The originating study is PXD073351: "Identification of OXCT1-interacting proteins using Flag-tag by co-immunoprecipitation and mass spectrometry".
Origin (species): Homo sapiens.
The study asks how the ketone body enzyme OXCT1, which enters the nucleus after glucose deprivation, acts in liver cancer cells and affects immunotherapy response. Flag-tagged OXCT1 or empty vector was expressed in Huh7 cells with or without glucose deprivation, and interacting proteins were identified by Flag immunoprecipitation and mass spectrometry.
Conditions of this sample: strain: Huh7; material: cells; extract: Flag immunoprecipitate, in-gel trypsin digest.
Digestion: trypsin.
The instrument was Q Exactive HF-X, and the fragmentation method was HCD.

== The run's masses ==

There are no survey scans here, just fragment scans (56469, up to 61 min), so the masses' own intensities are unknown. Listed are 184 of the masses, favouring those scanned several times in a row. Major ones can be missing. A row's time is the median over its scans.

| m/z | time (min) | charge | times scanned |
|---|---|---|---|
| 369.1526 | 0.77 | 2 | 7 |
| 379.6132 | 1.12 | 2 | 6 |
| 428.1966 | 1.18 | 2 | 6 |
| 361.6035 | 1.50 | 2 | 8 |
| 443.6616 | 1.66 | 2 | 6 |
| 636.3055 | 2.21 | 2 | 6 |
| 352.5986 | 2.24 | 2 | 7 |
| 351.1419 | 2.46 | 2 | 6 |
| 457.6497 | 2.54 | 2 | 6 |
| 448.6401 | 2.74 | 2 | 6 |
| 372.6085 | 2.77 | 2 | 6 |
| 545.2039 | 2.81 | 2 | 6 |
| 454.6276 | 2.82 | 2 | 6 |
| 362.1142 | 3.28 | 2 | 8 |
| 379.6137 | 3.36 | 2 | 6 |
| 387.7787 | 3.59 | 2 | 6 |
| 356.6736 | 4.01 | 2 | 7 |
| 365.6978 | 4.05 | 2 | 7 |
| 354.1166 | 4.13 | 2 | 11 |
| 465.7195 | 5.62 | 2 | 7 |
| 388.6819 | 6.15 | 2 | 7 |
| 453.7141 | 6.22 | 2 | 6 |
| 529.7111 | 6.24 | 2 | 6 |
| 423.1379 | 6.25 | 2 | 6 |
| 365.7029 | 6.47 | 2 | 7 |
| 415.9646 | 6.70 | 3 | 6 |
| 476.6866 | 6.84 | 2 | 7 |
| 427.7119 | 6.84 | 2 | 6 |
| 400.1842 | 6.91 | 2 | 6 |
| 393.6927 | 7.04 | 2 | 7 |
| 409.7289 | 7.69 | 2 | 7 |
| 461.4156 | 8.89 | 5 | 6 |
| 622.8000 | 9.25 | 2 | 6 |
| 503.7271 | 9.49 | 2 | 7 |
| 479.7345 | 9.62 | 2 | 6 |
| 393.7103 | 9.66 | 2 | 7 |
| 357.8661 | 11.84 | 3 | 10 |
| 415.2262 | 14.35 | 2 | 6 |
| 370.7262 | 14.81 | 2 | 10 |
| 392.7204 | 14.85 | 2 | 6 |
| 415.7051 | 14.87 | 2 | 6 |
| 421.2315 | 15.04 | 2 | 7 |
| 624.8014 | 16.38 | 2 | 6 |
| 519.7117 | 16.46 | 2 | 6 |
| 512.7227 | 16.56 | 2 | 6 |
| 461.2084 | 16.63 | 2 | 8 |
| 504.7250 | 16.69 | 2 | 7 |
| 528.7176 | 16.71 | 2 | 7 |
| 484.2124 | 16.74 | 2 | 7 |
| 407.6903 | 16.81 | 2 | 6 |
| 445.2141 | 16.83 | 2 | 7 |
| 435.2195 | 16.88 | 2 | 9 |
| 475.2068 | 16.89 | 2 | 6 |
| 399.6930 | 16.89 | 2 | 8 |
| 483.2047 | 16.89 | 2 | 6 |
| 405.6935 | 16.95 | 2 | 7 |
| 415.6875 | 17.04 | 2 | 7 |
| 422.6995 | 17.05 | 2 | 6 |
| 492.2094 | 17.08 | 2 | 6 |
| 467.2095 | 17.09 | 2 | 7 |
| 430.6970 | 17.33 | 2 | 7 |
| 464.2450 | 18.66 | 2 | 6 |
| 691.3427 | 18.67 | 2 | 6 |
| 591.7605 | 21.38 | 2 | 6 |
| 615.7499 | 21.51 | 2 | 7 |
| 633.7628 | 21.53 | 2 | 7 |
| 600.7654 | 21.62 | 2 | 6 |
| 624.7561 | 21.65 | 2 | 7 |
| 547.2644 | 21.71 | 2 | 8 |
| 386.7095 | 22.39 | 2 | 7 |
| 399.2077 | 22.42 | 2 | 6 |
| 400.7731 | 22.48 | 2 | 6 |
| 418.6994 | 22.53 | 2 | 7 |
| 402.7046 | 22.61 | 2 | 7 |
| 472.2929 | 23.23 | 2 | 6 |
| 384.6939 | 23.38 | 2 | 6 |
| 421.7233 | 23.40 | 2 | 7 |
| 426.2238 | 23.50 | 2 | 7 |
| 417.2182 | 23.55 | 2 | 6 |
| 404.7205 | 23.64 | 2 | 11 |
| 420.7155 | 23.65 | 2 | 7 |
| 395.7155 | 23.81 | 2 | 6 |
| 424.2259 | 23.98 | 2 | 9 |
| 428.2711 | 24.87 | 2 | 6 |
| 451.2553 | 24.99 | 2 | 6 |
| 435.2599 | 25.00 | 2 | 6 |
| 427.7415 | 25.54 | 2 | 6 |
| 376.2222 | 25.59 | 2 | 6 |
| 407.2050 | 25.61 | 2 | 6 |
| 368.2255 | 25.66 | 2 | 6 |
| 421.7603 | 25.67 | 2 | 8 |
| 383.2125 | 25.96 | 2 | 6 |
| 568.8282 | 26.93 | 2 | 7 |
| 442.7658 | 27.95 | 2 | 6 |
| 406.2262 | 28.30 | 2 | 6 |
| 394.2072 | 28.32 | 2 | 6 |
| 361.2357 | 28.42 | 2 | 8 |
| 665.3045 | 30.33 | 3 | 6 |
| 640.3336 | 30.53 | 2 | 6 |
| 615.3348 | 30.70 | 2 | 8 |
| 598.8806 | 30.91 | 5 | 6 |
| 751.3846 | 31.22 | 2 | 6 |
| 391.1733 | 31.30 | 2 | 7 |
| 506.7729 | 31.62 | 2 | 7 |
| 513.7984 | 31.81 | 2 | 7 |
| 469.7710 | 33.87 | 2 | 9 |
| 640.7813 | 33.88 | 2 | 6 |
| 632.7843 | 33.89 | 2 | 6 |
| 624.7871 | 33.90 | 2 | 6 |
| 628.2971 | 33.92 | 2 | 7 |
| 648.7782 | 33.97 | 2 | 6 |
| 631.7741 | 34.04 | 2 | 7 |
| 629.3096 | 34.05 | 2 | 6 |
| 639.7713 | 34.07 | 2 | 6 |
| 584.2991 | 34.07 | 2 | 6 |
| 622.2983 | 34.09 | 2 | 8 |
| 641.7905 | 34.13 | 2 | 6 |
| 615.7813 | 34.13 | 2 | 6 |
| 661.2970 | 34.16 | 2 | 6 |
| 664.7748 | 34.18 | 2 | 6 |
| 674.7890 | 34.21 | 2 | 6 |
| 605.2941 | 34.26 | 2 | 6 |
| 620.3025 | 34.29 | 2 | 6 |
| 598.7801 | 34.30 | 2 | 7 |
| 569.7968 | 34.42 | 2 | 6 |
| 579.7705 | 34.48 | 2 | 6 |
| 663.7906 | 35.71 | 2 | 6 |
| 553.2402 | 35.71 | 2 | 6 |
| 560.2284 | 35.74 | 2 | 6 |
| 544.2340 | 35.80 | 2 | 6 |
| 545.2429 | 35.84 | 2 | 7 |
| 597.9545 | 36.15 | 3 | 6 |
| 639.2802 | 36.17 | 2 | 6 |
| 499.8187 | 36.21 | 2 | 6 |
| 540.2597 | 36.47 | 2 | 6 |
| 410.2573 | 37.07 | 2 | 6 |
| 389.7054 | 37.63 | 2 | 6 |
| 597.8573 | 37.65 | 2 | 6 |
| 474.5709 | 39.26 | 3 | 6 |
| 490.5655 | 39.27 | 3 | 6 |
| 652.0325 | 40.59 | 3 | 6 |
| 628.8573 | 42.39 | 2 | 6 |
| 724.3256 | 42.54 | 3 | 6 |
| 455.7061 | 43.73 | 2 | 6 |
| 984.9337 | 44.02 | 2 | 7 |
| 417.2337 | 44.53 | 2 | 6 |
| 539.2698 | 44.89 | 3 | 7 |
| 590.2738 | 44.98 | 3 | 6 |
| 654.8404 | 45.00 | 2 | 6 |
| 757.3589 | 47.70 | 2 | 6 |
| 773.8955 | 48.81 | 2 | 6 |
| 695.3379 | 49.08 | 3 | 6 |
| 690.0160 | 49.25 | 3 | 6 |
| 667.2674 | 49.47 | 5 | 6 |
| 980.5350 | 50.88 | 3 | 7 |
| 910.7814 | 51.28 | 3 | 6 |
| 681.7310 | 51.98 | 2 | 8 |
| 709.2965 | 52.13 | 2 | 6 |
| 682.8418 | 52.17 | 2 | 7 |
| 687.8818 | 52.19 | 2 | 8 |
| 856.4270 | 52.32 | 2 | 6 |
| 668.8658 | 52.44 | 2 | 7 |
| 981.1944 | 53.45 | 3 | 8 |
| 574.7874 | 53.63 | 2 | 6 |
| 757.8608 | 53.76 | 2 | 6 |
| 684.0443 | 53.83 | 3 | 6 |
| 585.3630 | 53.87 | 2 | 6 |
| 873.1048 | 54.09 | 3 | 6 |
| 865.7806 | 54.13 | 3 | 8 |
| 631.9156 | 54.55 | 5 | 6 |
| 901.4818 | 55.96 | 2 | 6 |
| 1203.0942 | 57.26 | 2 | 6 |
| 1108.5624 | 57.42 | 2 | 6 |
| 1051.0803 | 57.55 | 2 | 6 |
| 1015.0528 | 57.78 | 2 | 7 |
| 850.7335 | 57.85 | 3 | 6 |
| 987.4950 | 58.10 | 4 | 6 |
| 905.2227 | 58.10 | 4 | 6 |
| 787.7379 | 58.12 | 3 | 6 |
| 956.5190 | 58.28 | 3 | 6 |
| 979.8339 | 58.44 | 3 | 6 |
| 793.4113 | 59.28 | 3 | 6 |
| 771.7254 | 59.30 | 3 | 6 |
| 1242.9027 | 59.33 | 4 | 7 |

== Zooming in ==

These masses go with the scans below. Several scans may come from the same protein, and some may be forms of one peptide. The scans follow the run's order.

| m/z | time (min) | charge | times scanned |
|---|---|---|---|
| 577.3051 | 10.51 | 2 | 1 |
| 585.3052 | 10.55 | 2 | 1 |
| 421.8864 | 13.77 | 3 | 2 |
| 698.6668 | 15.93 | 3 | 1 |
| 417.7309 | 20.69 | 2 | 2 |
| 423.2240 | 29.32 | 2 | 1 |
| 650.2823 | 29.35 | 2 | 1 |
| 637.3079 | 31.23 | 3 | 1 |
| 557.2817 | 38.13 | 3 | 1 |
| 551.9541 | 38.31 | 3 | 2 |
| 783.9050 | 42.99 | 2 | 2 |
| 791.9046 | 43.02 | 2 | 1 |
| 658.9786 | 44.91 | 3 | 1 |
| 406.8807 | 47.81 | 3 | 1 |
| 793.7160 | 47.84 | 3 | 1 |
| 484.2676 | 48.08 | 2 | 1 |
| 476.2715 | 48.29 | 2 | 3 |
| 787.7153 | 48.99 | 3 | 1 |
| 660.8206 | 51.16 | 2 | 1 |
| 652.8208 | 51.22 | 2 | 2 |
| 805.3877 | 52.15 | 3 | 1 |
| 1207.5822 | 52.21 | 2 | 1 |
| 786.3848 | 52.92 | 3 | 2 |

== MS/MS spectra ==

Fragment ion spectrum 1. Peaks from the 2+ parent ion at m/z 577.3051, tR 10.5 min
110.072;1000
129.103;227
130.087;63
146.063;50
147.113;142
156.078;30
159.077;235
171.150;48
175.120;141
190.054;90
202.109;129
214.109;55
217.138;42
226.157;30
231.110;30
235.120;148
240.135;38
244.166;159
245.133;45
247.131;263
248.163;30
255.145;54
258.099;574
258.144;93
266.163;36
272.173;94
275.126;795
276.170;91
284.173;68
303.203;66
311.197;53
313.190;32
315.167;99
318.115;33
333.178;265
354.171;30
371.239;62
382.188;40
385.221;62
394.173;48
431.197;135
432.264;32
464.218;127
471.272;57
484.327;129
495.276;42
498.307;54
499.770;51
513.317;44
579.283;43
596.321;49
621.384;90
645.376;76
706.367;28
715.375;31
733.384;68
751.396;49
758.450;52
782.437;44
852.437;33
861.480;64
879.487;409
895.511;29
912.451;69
Top hit: HHPHFLTHK
Confidence: very high, 99%
Protein: Unconventional myosin-Ic (MYO1C, O00159)
Matched peaks:
110.072,imm H
275.126,b2
879.487,y7
247.131,a2
129.103,y1-18
235.120,internal-HP
147.113,y1
645.376,y5
733.384,internal-PHFLTH
284.173,y2
861.480,y7-18
130.087,y1-17
385.221,y3
498.307,y4
499.770,y8-18^2
596.321,internal-PHFLT
782.437,y6
495.276,internal-PHFL
382.188,internal-PHF
266.163,y2-18
852.437,b7-18
354.171,b3-18

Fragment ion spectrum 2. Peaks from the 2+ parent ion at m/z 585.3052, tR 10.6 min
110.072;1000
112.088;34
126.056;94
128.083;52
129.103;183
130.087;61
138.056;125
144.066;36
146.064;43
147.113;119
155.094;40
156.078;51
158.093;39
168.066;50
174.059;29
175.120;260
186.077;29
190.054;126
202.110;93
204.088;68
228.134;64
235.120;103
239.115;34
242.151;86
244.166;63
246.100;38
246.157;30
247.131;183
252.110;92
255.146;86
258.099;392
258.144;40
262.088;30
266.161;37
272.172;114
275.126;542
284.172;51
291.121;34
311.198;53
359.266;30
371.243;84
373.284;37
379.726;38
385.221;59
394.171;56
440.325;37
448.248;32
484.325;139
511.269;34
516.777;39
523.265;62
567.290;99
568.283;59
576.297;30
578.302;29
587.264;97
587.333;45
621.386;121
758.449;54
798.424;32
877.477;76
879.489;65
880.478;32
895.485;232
Relative to scan 1, this peptide measures about 16.00 Da heavier. The peaks in common include scan 1's b2, y1, y2 and y3. Shifted by that mass: that scan's y6 to 798.424, y7 to 895.485.
Top hit: HHPH(ox)FLTHK
Confidence: low, 60%
Not ruled out: HHP(ox)HFLTHK - very low, 10%; anything else - very low, 30%
Protein: Unconventional myosin-Ic (MYO1C, O00159), if the peptide is right
Matched peaks, taking the likeliest candidate:
110.072,imm H
275.126,b2
895.485,y7
129.103,y1-18
247.131,a2
147.113,y1
877.477,y7-18
130.087,y1-17
385.221,y3
284.172,y2
516.777,y8^2
266.161,y2-18
511.269,internal-PH(ox)FL
448.248,y7^2
798.424,y6
576.297,precursor-18^2

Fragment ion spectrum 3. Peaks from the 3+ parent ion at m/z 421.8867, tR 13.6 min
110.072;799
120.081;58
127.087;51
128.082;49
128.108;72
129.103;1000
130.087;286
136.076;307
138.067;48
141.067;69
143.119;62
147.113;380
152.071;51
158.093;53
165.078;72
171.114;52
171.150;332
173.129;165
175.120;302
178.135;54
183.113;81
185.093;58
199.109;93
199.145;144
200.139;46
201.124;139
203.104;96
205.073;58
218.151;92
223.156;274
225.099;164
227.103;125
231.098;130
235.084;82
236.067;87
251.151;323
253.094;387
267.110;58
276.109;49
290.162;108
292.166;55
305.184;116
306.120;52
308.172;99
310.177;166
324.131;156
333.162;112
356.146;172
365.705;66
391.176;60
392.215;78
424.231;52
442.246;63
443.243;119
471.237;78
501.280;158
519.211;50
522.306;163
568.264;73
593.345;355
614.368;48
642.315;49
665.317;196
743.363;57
Top hit: HLGYKPEEYK
Confidence: very high, 99%
Protein: Unconventional myosin-Ic (MYO1C, O00159)
Matched peaks:
129.103,y1-18
110.072,imm H
147.113,y1
251.151,b2
136.076,imm Y
130.087,y1-17
223.156,a2
665.317,y5
356.146,internal-PEE
310.177,y2
443.243,a4
333.162,y5^2
290.162,b3-18
308.172,b3
471.237,b4
568.264,y4
292.166,y2-18
519.211,internal-PEEY

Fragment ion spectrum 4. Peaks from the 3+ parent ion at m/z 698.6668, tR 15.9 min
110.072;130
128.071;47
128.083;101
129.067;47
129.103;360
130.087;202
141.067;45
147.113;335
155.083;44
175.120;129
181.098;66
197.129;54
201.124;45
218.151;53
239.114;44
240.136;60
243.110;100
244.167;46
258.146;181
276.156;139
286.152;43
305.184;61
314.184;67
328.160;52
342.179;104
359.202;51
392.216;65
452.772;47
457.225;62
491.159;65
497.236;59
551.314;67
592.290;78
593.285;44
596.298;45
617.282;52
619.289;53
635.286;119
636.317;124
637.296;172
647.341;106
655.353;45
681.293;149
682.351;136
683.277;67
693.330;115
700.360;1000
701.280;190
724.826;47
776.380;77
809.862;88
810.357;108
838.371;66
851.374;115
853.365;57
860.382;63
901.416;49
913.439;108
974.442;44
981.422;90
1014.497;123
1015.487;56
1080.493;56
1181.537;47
Top hit: SRNSFTC(cam)QVTHEGNTVEK
Confidence: very high, 99%
Matched peaks:
129.103,y1-18
147.113,y1
130.087,y1-17
258.146,y2-18
276.156,y2
110.072,imm H
1014.497,y9
851.374,b15-18^2
693.330,b6
810.357,b14^2+i
913.439,y8
647.341,y6
981.422,b8
809.862,b14^2
592.290,b5
776.380,y7
860.382,b15^2
457.225,y8^2
853.365,b7
1080.493,b9
901.416,b16-17^2
1181.537,b10
974.442,b17^2

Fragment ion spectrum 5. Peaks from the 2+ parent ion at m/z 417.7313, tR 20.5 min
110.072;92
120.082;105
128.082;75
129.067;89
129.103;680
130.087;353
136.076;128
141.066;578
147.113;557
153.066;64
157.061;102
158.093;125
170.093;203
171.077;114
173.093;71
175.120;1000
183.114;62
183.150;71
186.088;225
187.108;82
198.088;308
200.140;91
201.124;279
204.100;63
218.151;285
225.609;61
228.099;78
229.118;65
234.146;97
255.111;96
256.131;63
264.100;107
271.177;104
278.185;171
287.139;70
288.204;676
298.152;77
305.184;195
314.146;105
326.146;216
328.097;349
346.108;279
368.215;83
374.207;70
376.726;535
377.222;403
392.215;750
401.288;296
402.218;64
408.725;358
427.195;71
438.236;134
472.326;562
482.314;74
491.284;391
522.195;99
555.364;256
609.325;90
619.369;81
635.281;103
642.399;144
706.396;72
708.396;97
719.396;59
Top hit: GASAM(ox)LLR
Confidence: very high, 99%
Protein: Solute carrier family 25 member 48 (SLC25A48, Q6ZT89)
Matched peaks:
175.120,y1
288.204,y2
408.725,precursor-18^2
198.088,b3-18
401.288,y3
555.364,y5-64
642.399,y6-64
158.093,y1-17
271.177,y2-17
129.067,b2
619.369,y5
706.396,y6
287.139,b4

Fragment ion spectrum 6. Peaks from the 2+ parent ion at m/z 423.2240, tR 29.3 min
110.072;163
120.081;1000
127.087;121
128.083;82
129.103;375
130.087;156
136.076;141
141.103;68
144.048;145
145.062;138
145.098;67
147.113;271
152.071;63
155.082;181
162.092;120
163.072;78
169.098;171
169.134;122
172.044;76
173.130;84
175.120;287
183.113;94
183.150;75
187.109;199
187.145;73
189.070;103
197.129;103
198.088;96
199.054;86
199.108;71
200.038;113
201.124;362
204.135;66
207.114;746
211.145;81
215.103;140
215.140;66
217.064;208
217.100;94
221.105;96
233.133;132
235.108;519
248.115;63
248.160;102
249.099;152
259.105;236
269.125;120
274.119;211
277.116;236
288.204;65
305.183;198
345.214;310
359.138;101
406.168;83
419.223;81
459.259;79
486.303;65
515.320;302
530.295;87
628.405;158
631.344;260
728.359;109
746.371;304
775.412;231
Top hit: VDTANPTK
Confidence: very high, 99%
Matched peaks:
129.103,y1-18
345.214,y3
746.371,y7
147.113,y1
631.344,y6
187.109,a2
130.087,y1-17
215.103,b2
728.359,y7-18
248.160,y2
530.295,y5
459.259,y4

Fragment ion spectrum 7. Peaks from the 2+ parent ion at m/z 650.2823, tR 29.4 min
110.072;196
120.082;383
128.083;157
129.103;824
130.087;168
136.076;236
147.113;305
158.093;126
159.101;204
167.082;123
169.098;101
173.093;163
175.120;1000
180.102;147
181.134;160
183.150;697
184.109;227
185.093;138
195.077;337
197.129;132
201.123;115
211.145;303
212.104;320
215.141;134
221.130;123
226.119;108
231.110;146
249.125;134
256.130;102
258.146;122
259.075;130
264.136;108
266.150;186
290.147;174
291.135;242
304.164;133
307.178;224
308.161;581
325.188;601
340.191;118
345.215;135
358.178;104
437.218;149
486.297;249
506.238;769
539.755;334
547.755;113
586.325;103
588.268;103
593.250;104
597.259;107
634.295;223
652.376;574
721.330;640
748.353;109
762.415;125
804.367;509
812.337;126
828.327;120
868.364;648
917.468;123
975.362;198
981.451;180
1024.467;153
Top hit: NPIM(diox)SQC(cam)FDR
Confidence: high, 90%
Protein: Unconventional myosin-Ic (MYO1C, O00159)
Matched peaks:
175.120,y1
325.188,b3
308.161,b3-17
120.082,imm F
195.077,b2-17
212.104,b2
184.109,a2
307.178,b3-18
975.362,y7
290.147,y2
437.218,y3
812.337,y6
158.093,y1-17
593.250,y9^2

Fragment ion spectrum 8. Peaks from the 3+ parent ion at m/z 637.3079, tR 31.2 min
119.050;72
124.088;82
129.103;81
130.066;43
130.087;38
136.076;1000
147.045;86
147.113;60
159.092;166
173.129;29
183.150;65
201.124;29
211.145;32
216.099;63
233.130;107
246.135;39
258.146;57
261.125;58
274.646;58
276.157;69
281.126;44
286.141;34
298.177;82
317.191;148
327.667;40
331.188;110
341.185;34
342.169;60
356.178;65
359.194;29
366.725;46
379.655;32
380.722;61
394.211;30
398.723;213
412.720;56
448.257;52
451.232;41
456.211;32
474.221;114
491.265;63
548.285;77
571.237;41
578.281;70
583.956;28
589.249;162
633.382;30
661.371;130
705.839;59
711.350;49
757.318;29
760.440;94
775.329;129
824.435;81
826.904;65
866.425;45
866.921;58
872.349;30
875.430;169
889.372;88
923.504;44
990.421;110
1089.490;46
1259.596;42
Top hit: LSSE(cam)DKETMEKAVEEK
Confidence: very low, 20%
Not ruled out: (cam)-LSSEDKETMEKAVEEK - very low, 15%; anything else - moderate, 65%
Protein: Endoplasmic reticulum chaperone BiP (HSPA5, P11021), if the peptide is right
Matched peaks, taking the likeliest candidate:
589.249,b5
474.221,b4
129.103,y1-18
276.157,y2
147.113,y1
258.146,y2-18
571.237,b5-18
130.087,y1-17
456.211,b4-18
173.129,a2
201.124,b2

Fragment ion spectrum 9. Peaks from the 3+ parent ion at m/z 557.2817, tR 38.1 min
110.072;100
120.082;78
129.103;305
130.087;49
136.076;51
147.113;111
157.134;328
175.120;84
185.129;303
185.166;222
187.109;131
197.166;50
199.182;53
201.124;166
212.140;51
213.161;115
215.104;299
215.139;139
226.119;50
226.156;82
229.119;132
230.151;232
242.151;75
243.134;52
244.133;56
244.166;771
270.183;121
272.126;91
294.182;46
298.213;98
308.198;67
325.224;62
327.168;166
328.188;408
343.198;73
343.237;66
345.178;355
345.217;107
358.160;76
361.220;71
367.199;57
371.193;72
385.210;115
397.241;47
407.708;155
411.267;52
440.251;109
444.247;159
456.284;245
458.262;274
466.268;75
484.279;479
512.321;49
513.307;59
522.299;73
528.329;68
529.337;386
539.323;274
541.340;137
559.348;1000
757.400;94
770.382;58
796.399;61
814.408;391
Top hit: HWPFM(ox)VVNDAGRPK
Confidence: very low, 35%
Not ruled out: anything else - moderate, 65%
Protein: Heat shock cognate 71 kDa protein (HSPA8, P11142), if the peptide is right
Matched peaks:
244.166,y2
129.103,y1-18
147.113,y1
110.072,imm H
757.400,y7
226.156,y2-18
120.082,imm F
358.160,b5^2
528.329,y5
130.087,y1-17

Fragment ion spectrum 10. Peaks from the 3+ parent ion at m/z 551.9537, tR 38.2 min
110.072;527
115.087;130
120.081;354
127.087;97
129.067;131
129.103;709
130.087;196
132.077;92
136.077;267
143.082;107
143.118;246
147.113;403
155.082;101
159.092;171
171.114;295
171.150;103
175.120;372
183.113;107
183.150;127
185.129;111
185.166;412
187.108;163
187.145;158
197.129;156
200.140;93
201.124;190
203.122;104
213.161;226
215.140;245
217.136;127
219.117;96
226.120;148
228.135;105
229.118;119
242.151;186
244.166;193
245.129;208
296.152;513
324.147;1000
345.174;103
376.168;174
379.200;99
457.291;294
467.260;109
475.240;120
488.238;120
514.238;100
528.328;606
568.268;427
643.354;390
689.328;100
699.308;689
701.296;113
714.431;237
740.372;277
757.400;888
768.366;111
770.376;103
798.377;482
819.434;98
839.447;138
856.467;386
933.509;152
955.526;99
Top hit: HWPFMVVNDAGRPK
Confidence: very high, 99%
Protein: Heat shock cognate 71 kDa protein (HSPA8, P11142)
Matched peaks:
324.147,b2
757.400,y7
129.103,y1-18
699.308,b5
528.328,y5
110.072,imm H
296.152,a2
798.377,b6
568.268,b4
147.113,y1
643.354,y6
856.467,y8
120.081,imm F
457.291,y4
740.372,y7-17
245.129,internal-PF
130.087,y1-17
244.166,y2
376.168,internal-PFM
159.092,imm W
839.447,y8-17
129.067,internal-AG
217.136,internal-PF-28
475.240,internal-PFMV
955.526,y9
379.200,y7^2

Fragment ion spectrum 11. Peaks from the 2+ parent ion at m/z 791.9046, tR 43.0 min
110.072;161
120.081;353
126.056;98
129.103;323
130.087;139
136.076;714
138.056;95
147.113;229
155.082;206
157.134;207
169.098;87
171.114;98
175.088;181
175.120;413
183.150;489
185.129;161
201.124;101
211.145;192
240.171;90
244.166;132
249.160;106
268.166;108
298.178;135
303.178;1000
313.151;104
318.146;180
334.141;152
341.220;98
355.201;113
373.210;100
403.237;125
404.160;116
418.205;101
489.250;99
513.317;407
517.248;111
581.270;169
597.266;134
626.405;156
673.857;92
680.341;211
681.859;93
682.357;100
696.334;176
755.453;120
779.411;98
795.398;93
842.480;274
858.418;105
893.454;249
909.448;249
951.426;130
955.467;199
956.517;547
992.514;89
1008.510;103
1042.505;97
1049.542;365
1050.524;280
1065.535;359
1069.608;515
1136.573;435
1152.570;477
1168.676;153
Top hit: YGP(ox)LSGVNVVYDQR
Confidence: low, 60%
Not ruled out: anything else - low, 40%
Protein: Transformer-2 protein homolog alpha (TRA2A, Q13595), if the peptide is right
Matched peaks:
303.178,y2
136.076,imm Y
1136.573,y10
175.120,y1
1049.542,y9
893.454,y7
680.341,y5
581.270,y4
334.141,b3
418.205,y3
682.357,y12^2+i
779.411,y6
681.859,y12^2
992.514,y8

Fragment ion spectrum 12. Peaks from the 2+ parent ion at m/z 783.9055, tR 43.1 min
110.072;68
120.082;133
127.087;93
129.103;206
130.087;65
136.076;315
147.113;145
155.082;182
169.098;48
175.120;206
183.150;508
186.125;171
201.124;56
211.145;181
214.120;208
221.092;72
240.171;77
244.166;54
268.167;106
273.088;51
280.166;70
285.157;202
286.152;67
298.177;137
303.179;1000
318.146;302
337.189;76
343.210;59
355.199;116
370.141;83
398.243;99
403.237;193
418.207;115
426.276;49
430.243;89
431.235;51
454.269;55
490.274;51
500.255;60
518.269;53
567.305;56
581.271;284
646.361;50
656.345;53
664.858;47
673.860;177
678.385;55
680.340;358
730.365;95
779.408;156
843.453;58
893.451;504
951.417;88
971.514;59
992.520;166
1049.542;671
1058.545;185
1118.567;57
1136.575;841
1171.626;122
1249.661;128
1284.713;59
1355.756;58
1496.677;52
Top hit: YGPLSGVNVVYDQR
Confidence: very high, 99%
Protein: Transformer-2 protein homolog alpha (TRA2A, Q13595)
Matched peaks:
303.179,y2
1136.575,y10
1049.542,y9
183.150,internal-PL-28
893.451,y7
680.340,y5
136.076,imm Y
318.146,b3
581.271,y4
214.120,internal-VN
175.120,y1
403.237,a4
155.082,internal-GP
211.145,internal-PL
673.860,y12^2
186.125,internal-VN-28
992.520,y8
779.408,y6
298.177,internal-PLS
1249.661,y11
355.199,internal-GPLS
418.207,y3
268.167,internal-GPL
127.087,internal-GP-28
221.092,b2
280.166,internal-PLS-18
286.152,y2-17
500.255,b5-18
1118.567,y10-18
201.124,internal-LS
454.269,internal-PLSGV
518.269,b5
656.345,b7-18
431.235,b4
664.858,y12-18^2

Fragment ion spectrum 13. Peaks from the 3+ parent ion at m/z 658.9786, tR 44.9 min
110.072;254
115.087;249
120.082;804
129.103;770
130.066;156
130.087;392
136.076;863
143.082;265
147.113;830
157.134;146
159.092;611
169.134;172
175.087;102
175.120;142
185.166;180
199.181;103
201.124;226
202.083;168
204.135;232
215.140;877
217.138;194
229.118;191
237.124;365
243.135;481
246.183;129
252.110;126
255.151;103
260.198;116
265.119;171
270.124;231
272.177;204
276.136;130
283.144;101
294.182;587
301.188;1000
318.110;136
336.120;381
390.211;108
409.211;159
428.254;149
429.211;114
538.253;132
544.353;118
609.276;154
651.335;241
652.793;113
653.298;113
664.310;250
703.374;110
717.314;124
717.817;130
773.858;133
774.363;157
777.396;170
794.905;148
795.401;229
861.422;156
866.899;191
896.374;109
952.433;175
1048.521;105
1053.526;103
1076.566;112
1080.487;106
Top hit: IEWLESHQDADIEDFK
Confidence: very high, 99%
Protein: Endoplasmic reticulum chaperone BiP (HSPA5, P11021)
Matched peaks:
215.140,a2
147.113,y1
120.082,imm F
129.103,y1-18
159.092,imm W
294.182,y2
243.135,b2
130.087,y1-17
110.072,imm H
651.335,y5
201.124,internal-DI-28
229.118,internal-DI
866.899,y14^2
952.433,y8
409.211,y3
774.363,y13^2+i
609.276,y10^2
773.858,y13^2
538.253,y4
717.817,y12^2+i
717.314,y12^2
429.211,b3
653.298,precursor-17^3
652.793,y11^2
1080.487,y9

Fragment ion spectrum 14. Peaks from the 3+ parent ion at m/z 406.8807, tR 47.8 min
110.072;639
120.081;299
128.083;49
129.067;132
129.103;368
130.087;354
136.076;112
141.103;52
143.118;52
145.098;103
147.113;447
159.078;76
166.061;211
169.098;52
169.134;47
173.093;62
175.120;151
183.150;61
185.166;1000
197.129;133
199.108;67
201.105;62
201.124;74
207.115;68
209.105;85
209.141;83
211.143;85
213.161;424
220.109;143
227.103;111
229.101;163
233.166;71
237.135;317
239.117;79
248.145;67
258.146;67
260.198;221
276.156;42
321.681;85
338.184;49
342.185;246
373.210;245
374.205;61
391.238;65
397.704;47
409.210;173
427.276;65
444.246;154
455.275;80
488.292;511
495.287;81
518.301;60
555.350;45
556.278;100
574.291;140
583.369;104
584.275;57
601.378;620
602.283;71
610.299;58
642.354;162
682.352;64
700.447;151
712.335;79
Top hit: VHTAQTHAPEK
Confidence: very high, 99%
Matched peaks:
110.072,imm H
147.113,y1
129.103,y1-18
130.087,y1-17
237.135,b2
373.210,y3
444.246,y4
209.141,a2
258.146,y2-18
682.352,y6
338.184,b3
276.156,y2

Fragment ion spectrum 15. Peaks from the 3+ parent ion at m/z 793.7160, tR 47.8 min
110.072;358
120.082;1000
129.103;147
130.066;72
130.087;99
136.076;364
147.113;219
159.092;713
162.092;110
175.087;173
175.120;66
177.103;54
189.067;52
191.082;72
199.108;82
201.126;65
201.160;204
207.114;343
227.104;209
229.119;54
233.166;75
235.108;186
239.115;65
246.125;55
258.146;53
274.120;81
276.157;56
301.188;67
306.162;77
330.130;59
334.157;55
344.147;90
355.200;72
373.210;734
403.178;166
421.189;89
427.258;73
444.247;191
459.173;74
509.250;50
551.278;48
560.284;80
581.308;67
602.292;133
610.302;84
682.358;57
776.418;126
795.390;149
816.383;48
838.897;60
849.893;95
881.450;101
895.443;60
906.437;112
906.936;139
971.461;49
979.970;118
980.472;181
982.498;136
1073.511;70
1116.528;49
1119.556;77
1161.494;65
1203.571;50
Against scan 14, this peptide measures about 1160.51 Da heavier. The peaks in common include scan 14's y1, y2, y3, y4 and y6.
Top hit: FSWFIDDVEVHTAQTHAPEK plus a sodium ion in place of a proton (+21.982 Da), site not determined
Confidence: high, 90%
Matched peaks:
120.082,imm F
373.210,y3
159.092,imm W
110.072,imm H
207.114,a2
147.113,y1
227.104,internal-PE
444.247,y4
235.108,b2
980.472,y17^2+i
403.178,b3-18
129.103,y1-18
906.936,y16^2+i
982.498,y9
979.970,y17^2
906.437,y16^2
881.450,y8
130.087,y1-17
849.893,y15^2
344.147,internal-IDD
421.189,b3
199.108,internal-PE-28
274.120,internal-SW
560.284,y10^2
306.162,internal-WF-28
1119.556,y10
355.200,y3-18
581.308,y5
239.115,internal-HT
1161.494,b9
201.126,internal-ID-28
330.130,internal-DDV
682.358,y6
276.157,y2
334.157,internal-WF
246.125,internal-SW-28
229.119,internal-ID
258.146,y2-18
971.461,y17-17^2
1116.528,y19^2
551.278,y10-18^2

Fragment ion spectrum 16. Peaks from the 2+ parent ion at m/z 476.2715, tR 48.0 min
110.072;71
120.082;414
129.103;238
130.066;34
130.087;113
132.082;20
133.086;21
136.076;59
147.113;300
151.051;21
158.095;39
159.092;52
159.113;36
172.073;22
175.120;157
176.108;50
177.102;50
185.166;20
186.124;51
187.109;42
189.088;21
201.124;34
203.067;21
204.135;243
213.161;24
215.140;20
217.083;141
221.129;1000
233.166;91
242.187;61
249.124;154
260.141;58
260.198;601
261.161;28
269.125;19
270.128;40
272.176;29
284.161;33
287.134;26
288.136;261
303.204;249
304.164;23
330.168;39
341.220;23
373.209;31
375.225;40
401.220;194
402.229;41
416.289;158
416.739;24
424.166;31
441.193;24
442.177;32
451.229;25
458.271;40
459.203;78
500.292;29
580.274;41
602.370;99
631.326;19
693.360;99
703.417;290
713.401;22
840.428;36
Top hit: TFTWLVGK
Confidence: very high, 99%
Protein: Unconventional myosin-Ic (MYO1C, O00159)
Matched peaks:
221.129,a2
120.082,imm F
147.113,y1
703.417,y6
288.136,internal-TW
303.204,y3
204.135,y2
129.103,y1-18
401.220,internal-TWL
416.289,y4
249.124,b2
130.087,y1-17
602.370,y5
260.141,internal-TW-28
159.092,imm W
186.124,y2-18
187.109,y2-17
500.292,internal-TWLV
213.161,internal-LV
416.739,y7-18^2
185.166,internal-LV-28
631.326,b5-18

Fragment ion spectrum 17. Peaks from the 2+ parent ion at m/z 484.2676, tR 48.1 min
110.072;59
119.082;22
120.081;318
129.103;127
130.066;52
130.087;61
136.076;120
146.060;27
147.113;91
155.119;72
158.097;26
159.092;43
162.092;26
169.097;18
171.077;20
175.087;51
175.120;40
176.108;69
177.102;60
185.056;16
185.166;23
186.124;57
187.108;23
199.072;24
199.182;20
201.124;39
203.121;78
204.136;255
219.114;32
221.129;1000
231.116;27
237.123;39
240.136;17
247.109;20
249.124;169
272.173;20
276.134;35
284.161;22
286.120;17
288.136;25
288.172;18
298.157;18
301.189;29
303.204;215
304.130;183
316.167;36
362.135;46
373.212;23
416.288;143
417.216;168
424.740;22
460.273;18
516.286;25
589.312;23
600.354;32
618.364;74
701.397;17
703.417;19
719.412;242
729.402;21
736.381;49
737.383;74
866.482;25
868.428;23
Against scan 16, the neutral mass is about 15.99 Da heavier. Recurring here: that scan's b2, y1, y2, y3 and y4. Moved by the same mass: that scan's y5 to 618.364, y6 to 719.412.
Top hit: TFTW(ox)LVGK
Confidence: high, 90%
Protein: Unconventional myosin-Ic (MYO1C, O00159)
Matched peaks:
221.129,a2
120.081,imm F
204.136,y2
719.412,y6
303.204,y3
304.130,internal-TW(ox)
249.124,b2
417.216,internal-TW(ox)L
416.288,y4
129.103,y1-18
147.113,y1
618.364,y5
130.087,y1-17
186.124,y2-18
159.092,imm W
316.167,internal-W(ox)L
276.134,internal-TW(ox)-28
231.116,b2-18
866.482,y7
516.286,internal-TW(ox)LV
187.108,y2-17
424.740,y7-18^2
288.172,internal-W(ox)L-28
701.397,y6-18
286.120,internal-TW(ox)-18

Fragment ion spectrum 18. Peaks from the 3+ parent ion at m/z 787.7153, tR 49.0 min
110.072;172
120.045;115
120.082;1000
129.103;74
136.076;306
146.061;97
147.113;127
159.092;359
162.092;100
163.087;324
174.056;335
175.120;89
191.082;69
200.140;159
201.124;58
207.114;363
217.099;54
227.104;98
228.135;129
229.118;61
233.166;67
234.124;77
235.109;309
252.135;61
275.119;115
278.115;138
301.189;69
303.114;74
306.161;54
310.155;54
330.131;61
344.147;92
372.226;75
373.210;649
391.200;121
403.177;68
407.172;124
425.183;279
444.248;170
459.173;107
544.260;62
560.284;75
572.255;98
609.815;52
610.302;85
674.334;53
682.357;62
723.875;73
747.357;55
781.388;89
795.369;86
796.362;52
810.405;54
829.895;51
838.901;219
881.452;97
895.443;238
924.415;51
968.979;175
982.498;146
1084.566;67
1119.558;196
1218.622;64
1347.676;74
Compared with scan 15, this peptide measures about 18.00 Da lighter. Recurring here: that scan's y1, y3, y4, y6, y8, y9, y10 and y10^2.
Top hit: FSW(kyn)FIDDVEVHTAQTHAPEK
Confidence: high, 90%
Matched peaks:
120.082,imm F
373.210,y3
207.114,a2
159.092,imm W
235.109,b2
425.183,b3
895.443,y16^2
838.901,y15^2
1119.558,y10
968.979,y17^2
110.072,imm H
444.248,y4
982.498,y9
278.115,internal-SW(kyn)
147.113,y1
407.172,b3-18
459.173,internal-DDVE
572.255,b4
227.104,internal-PE
881.452,y8
344.147,internal-IDD
781.388,y14^2
560.284,y10^2
1347.676,y12
129.103,y1-18
723.875,y13^2
1218.622,y11
682.357,y6
544.260,a4
330.131,internal-DDV
229.118,internal-ID
201.124,internal-ID-28
217.099,b2-18
310.155,internal-HTA
674.334,y12^2
609.815,y11^2
829.895,y15-18^2

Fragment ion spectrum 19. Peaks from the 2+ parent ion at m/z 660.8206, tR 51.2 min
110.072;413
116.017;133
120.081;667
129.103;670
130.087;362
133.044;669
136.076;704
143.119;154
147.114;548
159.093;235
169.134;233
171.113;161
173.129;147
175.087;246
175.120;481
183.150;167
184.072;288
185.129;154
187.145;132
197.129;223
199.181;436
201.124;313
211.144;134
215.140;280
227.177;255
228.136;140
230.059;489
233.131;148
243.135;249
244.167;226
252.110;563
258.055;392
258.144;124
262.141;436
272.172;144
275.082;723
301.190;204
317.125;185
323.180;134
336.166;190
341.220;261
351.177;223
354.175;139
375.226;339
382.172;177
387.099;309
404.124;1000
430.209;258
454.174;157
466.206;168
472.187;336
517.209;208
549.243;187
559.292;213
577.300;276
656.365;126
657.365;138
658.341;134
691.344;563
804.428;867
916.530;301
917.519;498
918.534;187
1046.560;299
Top hit: C(cam)NEIINW(ox)LDK
Confidence: high, 90%
Protein: Heat shock cognate 71 kDa protein (HSPA8, P11142)
Matched peaks:
404.124,b3
804.428,y6
275.082,b2
129.103,y1-18
133.044,a1
691.344,y5
147.114,y1
917.519,y7
262.141,y2
258.055,b2-17
130.087,y1-17
375.226,y3
387.099,b3-17
1046.560,y8
577.300,y4
341.220,internal-IIN
430.209,internal-INW(ox)
159.093,imm W
559.292,y4-18
517.209,b4

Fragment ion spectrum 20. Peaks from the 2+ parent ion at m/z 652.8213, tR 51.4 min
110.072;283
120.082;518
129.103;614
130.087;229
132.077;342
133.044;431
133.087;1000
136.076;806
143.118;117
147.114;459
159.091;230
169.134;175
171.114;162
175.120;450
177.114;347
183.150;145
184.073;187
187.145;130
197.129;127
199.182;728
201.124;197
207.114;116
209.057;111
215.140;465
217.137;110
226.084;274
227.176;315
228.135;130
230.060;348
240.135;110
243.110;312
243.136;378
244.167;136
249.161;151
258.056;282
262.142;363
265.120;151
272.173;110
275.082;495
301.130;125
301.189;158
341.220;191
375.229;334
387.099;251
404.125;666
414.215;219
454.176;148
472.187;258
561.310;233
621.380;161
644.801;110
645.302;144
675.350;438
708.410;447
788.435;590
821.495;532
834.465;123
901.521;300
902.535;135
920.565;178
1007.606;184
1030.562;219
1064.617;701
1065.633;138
Relative to scan 19, this peptide measures about 16.00 Da lighter. Recurring here: scan 19's b2, b3, y1, y2 and y3. Moved by the same mass: scan 19's y4 to 561.310, y5 to 675.350, y6 to 788.435, y7 to 901.521, y8 to 1030.562.
Top hit: C(cam)NEIINWLDK
Confidence: very high, 99%
Protein: Heat shock cognate 71 kDa protein (HSPA8, P11142)
Matched peaks:
404.125,b3
129.103,y1-18
788.435,y6
275.082,b2
147.114,y1
675.350,y5
133.044,a1
262.142,y2
375.229,y3
901.521,y7
258.056,b2-17
387.099,b3-17
561.310,y4
159.091,imm W
130.087,y1-17
1030.562,y8
414.215,internal-INW
341.220,internal-IIN

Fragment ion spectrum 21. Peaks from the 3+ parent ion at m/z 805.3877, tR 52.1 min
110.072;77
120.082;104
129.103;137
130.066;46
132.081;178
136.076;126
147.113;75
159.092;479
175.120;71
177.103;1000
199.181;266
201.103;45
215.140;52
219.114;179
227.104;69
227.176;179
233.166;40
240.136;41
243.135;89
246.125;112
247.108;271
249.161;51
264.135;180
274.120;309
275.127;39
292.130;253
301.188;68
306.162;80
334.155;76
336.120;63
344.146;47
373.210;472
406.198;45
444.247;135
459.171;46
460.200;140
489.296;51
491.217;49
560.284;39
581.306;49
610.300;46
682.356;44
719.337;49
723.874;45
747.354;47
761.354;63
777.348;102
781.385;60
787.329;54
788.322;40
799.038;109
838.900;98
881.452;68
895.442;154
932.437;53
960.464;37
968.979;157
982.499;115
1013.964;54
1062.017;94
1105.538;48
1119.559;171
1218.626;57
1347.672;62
Relative to scan 15, this peptide measures about 35.02 Da heavier. Recurring here: that scan's y3, y4, y5, y6, y8, y9, y10 and y10^2.
Top hit: (cam)-FSWFIDDVEVHTAQTHAPEK
Confidence: moderate, 80%
Not ruled out: anything else - very low, 20%
Matched peaks:
177.103,a1
159.092,imm W
373.210,y3
274.120,b2-18
292.130,b2
264.135,a2
1119.559,y10
968.979,y17^2
895.442,y16^2
460.200,b3-18
129.103,y1-18
444.247,y4
982.499,y9
120.082,imm F
838.900,y15^2
1062.017,y18^2
306.162,internal-WF-28
110.072,imm H
334.155,internal-WF
147.113,y1
227.104,internal-PE
881.452,y8
1347.672,y12
781.385,y14^2
1218.626,y11
491.217,internal-FIDD
581.306,y5
1105.538,y19^2
344.146,internal-IDD
459.171,internal-DDVE
723.874,y13^2
682.356,y6
560.284,y10^2
960.464,y17-17^2

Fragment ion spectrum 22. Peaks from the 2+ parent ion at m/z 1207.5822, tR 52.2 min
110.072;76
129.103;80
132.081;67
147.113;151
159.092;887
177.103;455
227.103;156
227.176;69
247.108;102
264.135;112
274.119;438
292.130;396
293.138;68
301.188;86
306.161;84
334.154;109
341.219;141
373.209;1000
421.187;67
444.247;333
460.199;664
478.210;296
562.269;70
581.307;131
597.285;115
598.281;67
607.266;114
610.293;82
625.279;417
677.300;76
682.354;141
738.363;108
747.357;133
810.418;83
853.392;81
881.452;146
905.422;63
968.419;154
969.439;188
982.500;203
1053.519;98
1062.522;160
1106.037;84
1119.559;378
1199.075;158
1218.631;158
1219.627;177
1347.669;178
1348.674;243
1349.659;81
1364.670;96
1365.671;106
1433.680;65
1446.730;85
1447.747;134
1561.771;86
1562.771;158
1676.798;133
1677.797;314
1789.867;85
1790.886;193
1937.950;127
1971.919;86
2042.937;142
Compared with scan 15, this peptide measures about 35.02 Da heavier. Recurring here: that scan's y1, y3, y4, y5, y6, y8, y9 and y10.
Top hit: (cam)-FSWFIDDVEVHTAQTHAPEK
Confidence: moderate, 75%
Not ruled out: anything else - very low, 25%
Matched peaks:
373.209,y3
159.092,imm W
460.199,b3-18
177.103,a1
274.119,b2-18
625.279,b4
292.130,b2
1119.559,y10
444.247,y4
478.210,b3
1348.674,y12+i
982.500,y9
1347.669,y12
1219.627,y11+i
1218.631,y11
1199.075,precursor-17^2
1562.771,y14+i
227.103,internal-PE
968.419,b7
147.113,y1
881.452,y8
682.354,y6
1676.798,y15
581.307,y5
597.285,a4
607.266,b4-18
264.135,a2
334.154,internal-WF
738.363,b5
1561.771,y14
1789.867,y16
1446.730,y13
306.161,internal-WF-28
810.418,y7
853.392,b6
129.103,y1-18
110.072,imm H
562.269,internal-WFID
421.187,internal-SWF

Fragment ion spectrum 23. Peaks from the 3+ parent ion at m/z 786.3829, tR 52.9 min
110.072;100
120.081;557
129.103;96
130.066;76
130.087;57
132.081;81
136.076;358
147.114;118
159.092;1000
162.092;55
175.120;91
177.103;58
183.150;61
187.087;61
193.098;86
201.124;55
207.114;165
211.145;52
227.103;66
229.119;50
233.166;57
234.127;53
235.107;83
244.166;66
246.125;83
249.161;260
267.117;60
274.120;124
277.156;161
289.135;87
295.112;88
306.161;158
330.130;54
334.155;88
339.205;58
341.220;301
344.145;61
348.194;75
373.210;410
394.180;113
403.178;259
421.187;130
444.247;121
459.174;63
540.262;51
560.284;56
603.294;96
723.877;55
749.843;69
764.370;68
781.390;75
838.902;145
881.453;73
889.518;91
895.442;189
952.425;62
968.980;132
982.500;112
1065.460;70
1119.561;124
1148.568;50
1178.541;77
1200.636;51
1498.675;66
Against scan 18, this peptide measures about 4.00 Da lighter. Shared peaks include that scan's y9, y10, y10^2, y13^2, y14^2, y15^2, y16^2 and y17^2. Moved by the same mass: scan 18's b3 to 421.187.
Top hit: FSWFIDDVEVHTAQTHAPEK
Confidence: very high, 99%
Matched peaks:
159.092,imm W
120.081,imm F
373.210,y3
403.178,b3-18
895.442,y16^2
207.114,a2
306.161,internal-WF-28
838.902,y15^2
968.980,y17^2
421.187,b3
1119.561,y10
274.120,internal-SW
444.247,y4
147.114,y1
982.500,y9
110.072,imm H
129.103,y1-18
334.155,internal-WF
246.125,internal-SW-28
235.107,b2
781.390,y14^2
881.453,y8
227.103,internal-PE
459.174,internal-DDVE
344.145,internal-IDD
130.087,y1-17
560.284,y10^2
723.877,y13^2
201.124,internal-ID-28
330.130,internal-DDV
229.119,internal-ID

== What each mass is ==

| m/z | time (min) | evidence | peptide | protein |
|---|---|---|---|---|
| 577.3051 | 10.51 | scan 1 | HHPHFLTHK | MYO1C |
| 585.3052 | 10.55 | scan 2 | HHPH(ox)FLTHK (uncertain) | MYO1C, if the peptide is right |
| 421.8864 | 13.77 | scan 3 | HLGYKPEEYK | MYO1C |
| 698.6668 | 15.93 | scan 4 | SRNSFTC(cam)QVTHEGNTVEK | - |
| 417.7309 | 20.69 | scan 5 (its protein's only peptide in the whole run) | GASAM(ox)LLR | SLC25A48 (rests on one peptide) |
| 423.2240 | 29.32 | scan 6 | VDTANPTK | - |
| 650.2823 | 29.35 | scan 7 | NPIM(diox)SQC(cam)FDR | MYO1C |
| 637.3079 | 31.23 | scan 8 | LSSE(cam)DKETMEKAVEEK (only a guess) | HSPA5, if the peptide is right |
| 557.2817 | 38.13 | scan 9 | HWPFM(ox)VVNDAGRPK (only a guess) | HSPA8, if the peptide is right |
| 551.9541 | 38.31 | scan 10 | HWPFMVVNDAGRPK | HSPA8 |
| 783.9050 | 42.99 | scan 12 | YGPLSGVNVVYDQR | TRA2A |
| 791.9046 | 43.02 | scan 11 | YGP(ox)LSGVNVVYDQR (uncertain) | TRA2A, if the peptide is right |
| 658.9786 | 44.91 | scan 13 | IEWLESHQDADIEDFK | HSPA5 |
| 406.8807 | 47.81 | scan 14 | VHTAQTHAPEK | - |
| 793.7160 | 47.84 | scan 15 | FSWFIDDVEVHTAQTHAPEK plus a sodium ion in place of a proton (+21.982 Da), site not determined | - |
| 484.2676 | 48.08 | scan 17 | TFTW(ox)LVGK | MYO1C |
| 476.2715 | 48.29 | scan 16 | TFTWLVGK | MYO1C |
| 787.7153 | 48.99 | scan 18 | FSW(kyn)FIDDVEVHTAQTHAPEK | - |
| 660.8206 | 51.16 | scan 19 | C(cam)NEIINW(ox)LDK | HSPA8 |
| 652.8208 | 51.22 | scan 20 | C(cam)NEIINWLDK | HSPA8 |
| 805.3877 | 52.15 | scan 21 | (cam)-FSWFIDDVEVHTAQTHAPEK (uncertain) | - |
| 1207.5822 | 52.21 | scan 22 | (cam)-FSWFIDDVEVHTAQTHAPEK (uncertain) | - |
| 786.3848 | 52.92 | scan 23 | FSWFIDDVEVHTAQTHAPEK | - |

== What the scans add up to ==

- Scans 1, 3, 7, 16 and 17: 4 peptides of Unconventional myosin-Ic (MYO1C, O00159). These scans cover residues 389-396, 519-527, 579-588 and 700-709 of its 1063 residues. Scan 2 may belong here too.
- Scans 10, 19 and 20: 2 peptides of Heat shock cognate 71 kDa protein (HSPA8, P11142). These scans cover residues 89-102 and 574-583 of its 646 residues. Scan 9 may belong here too.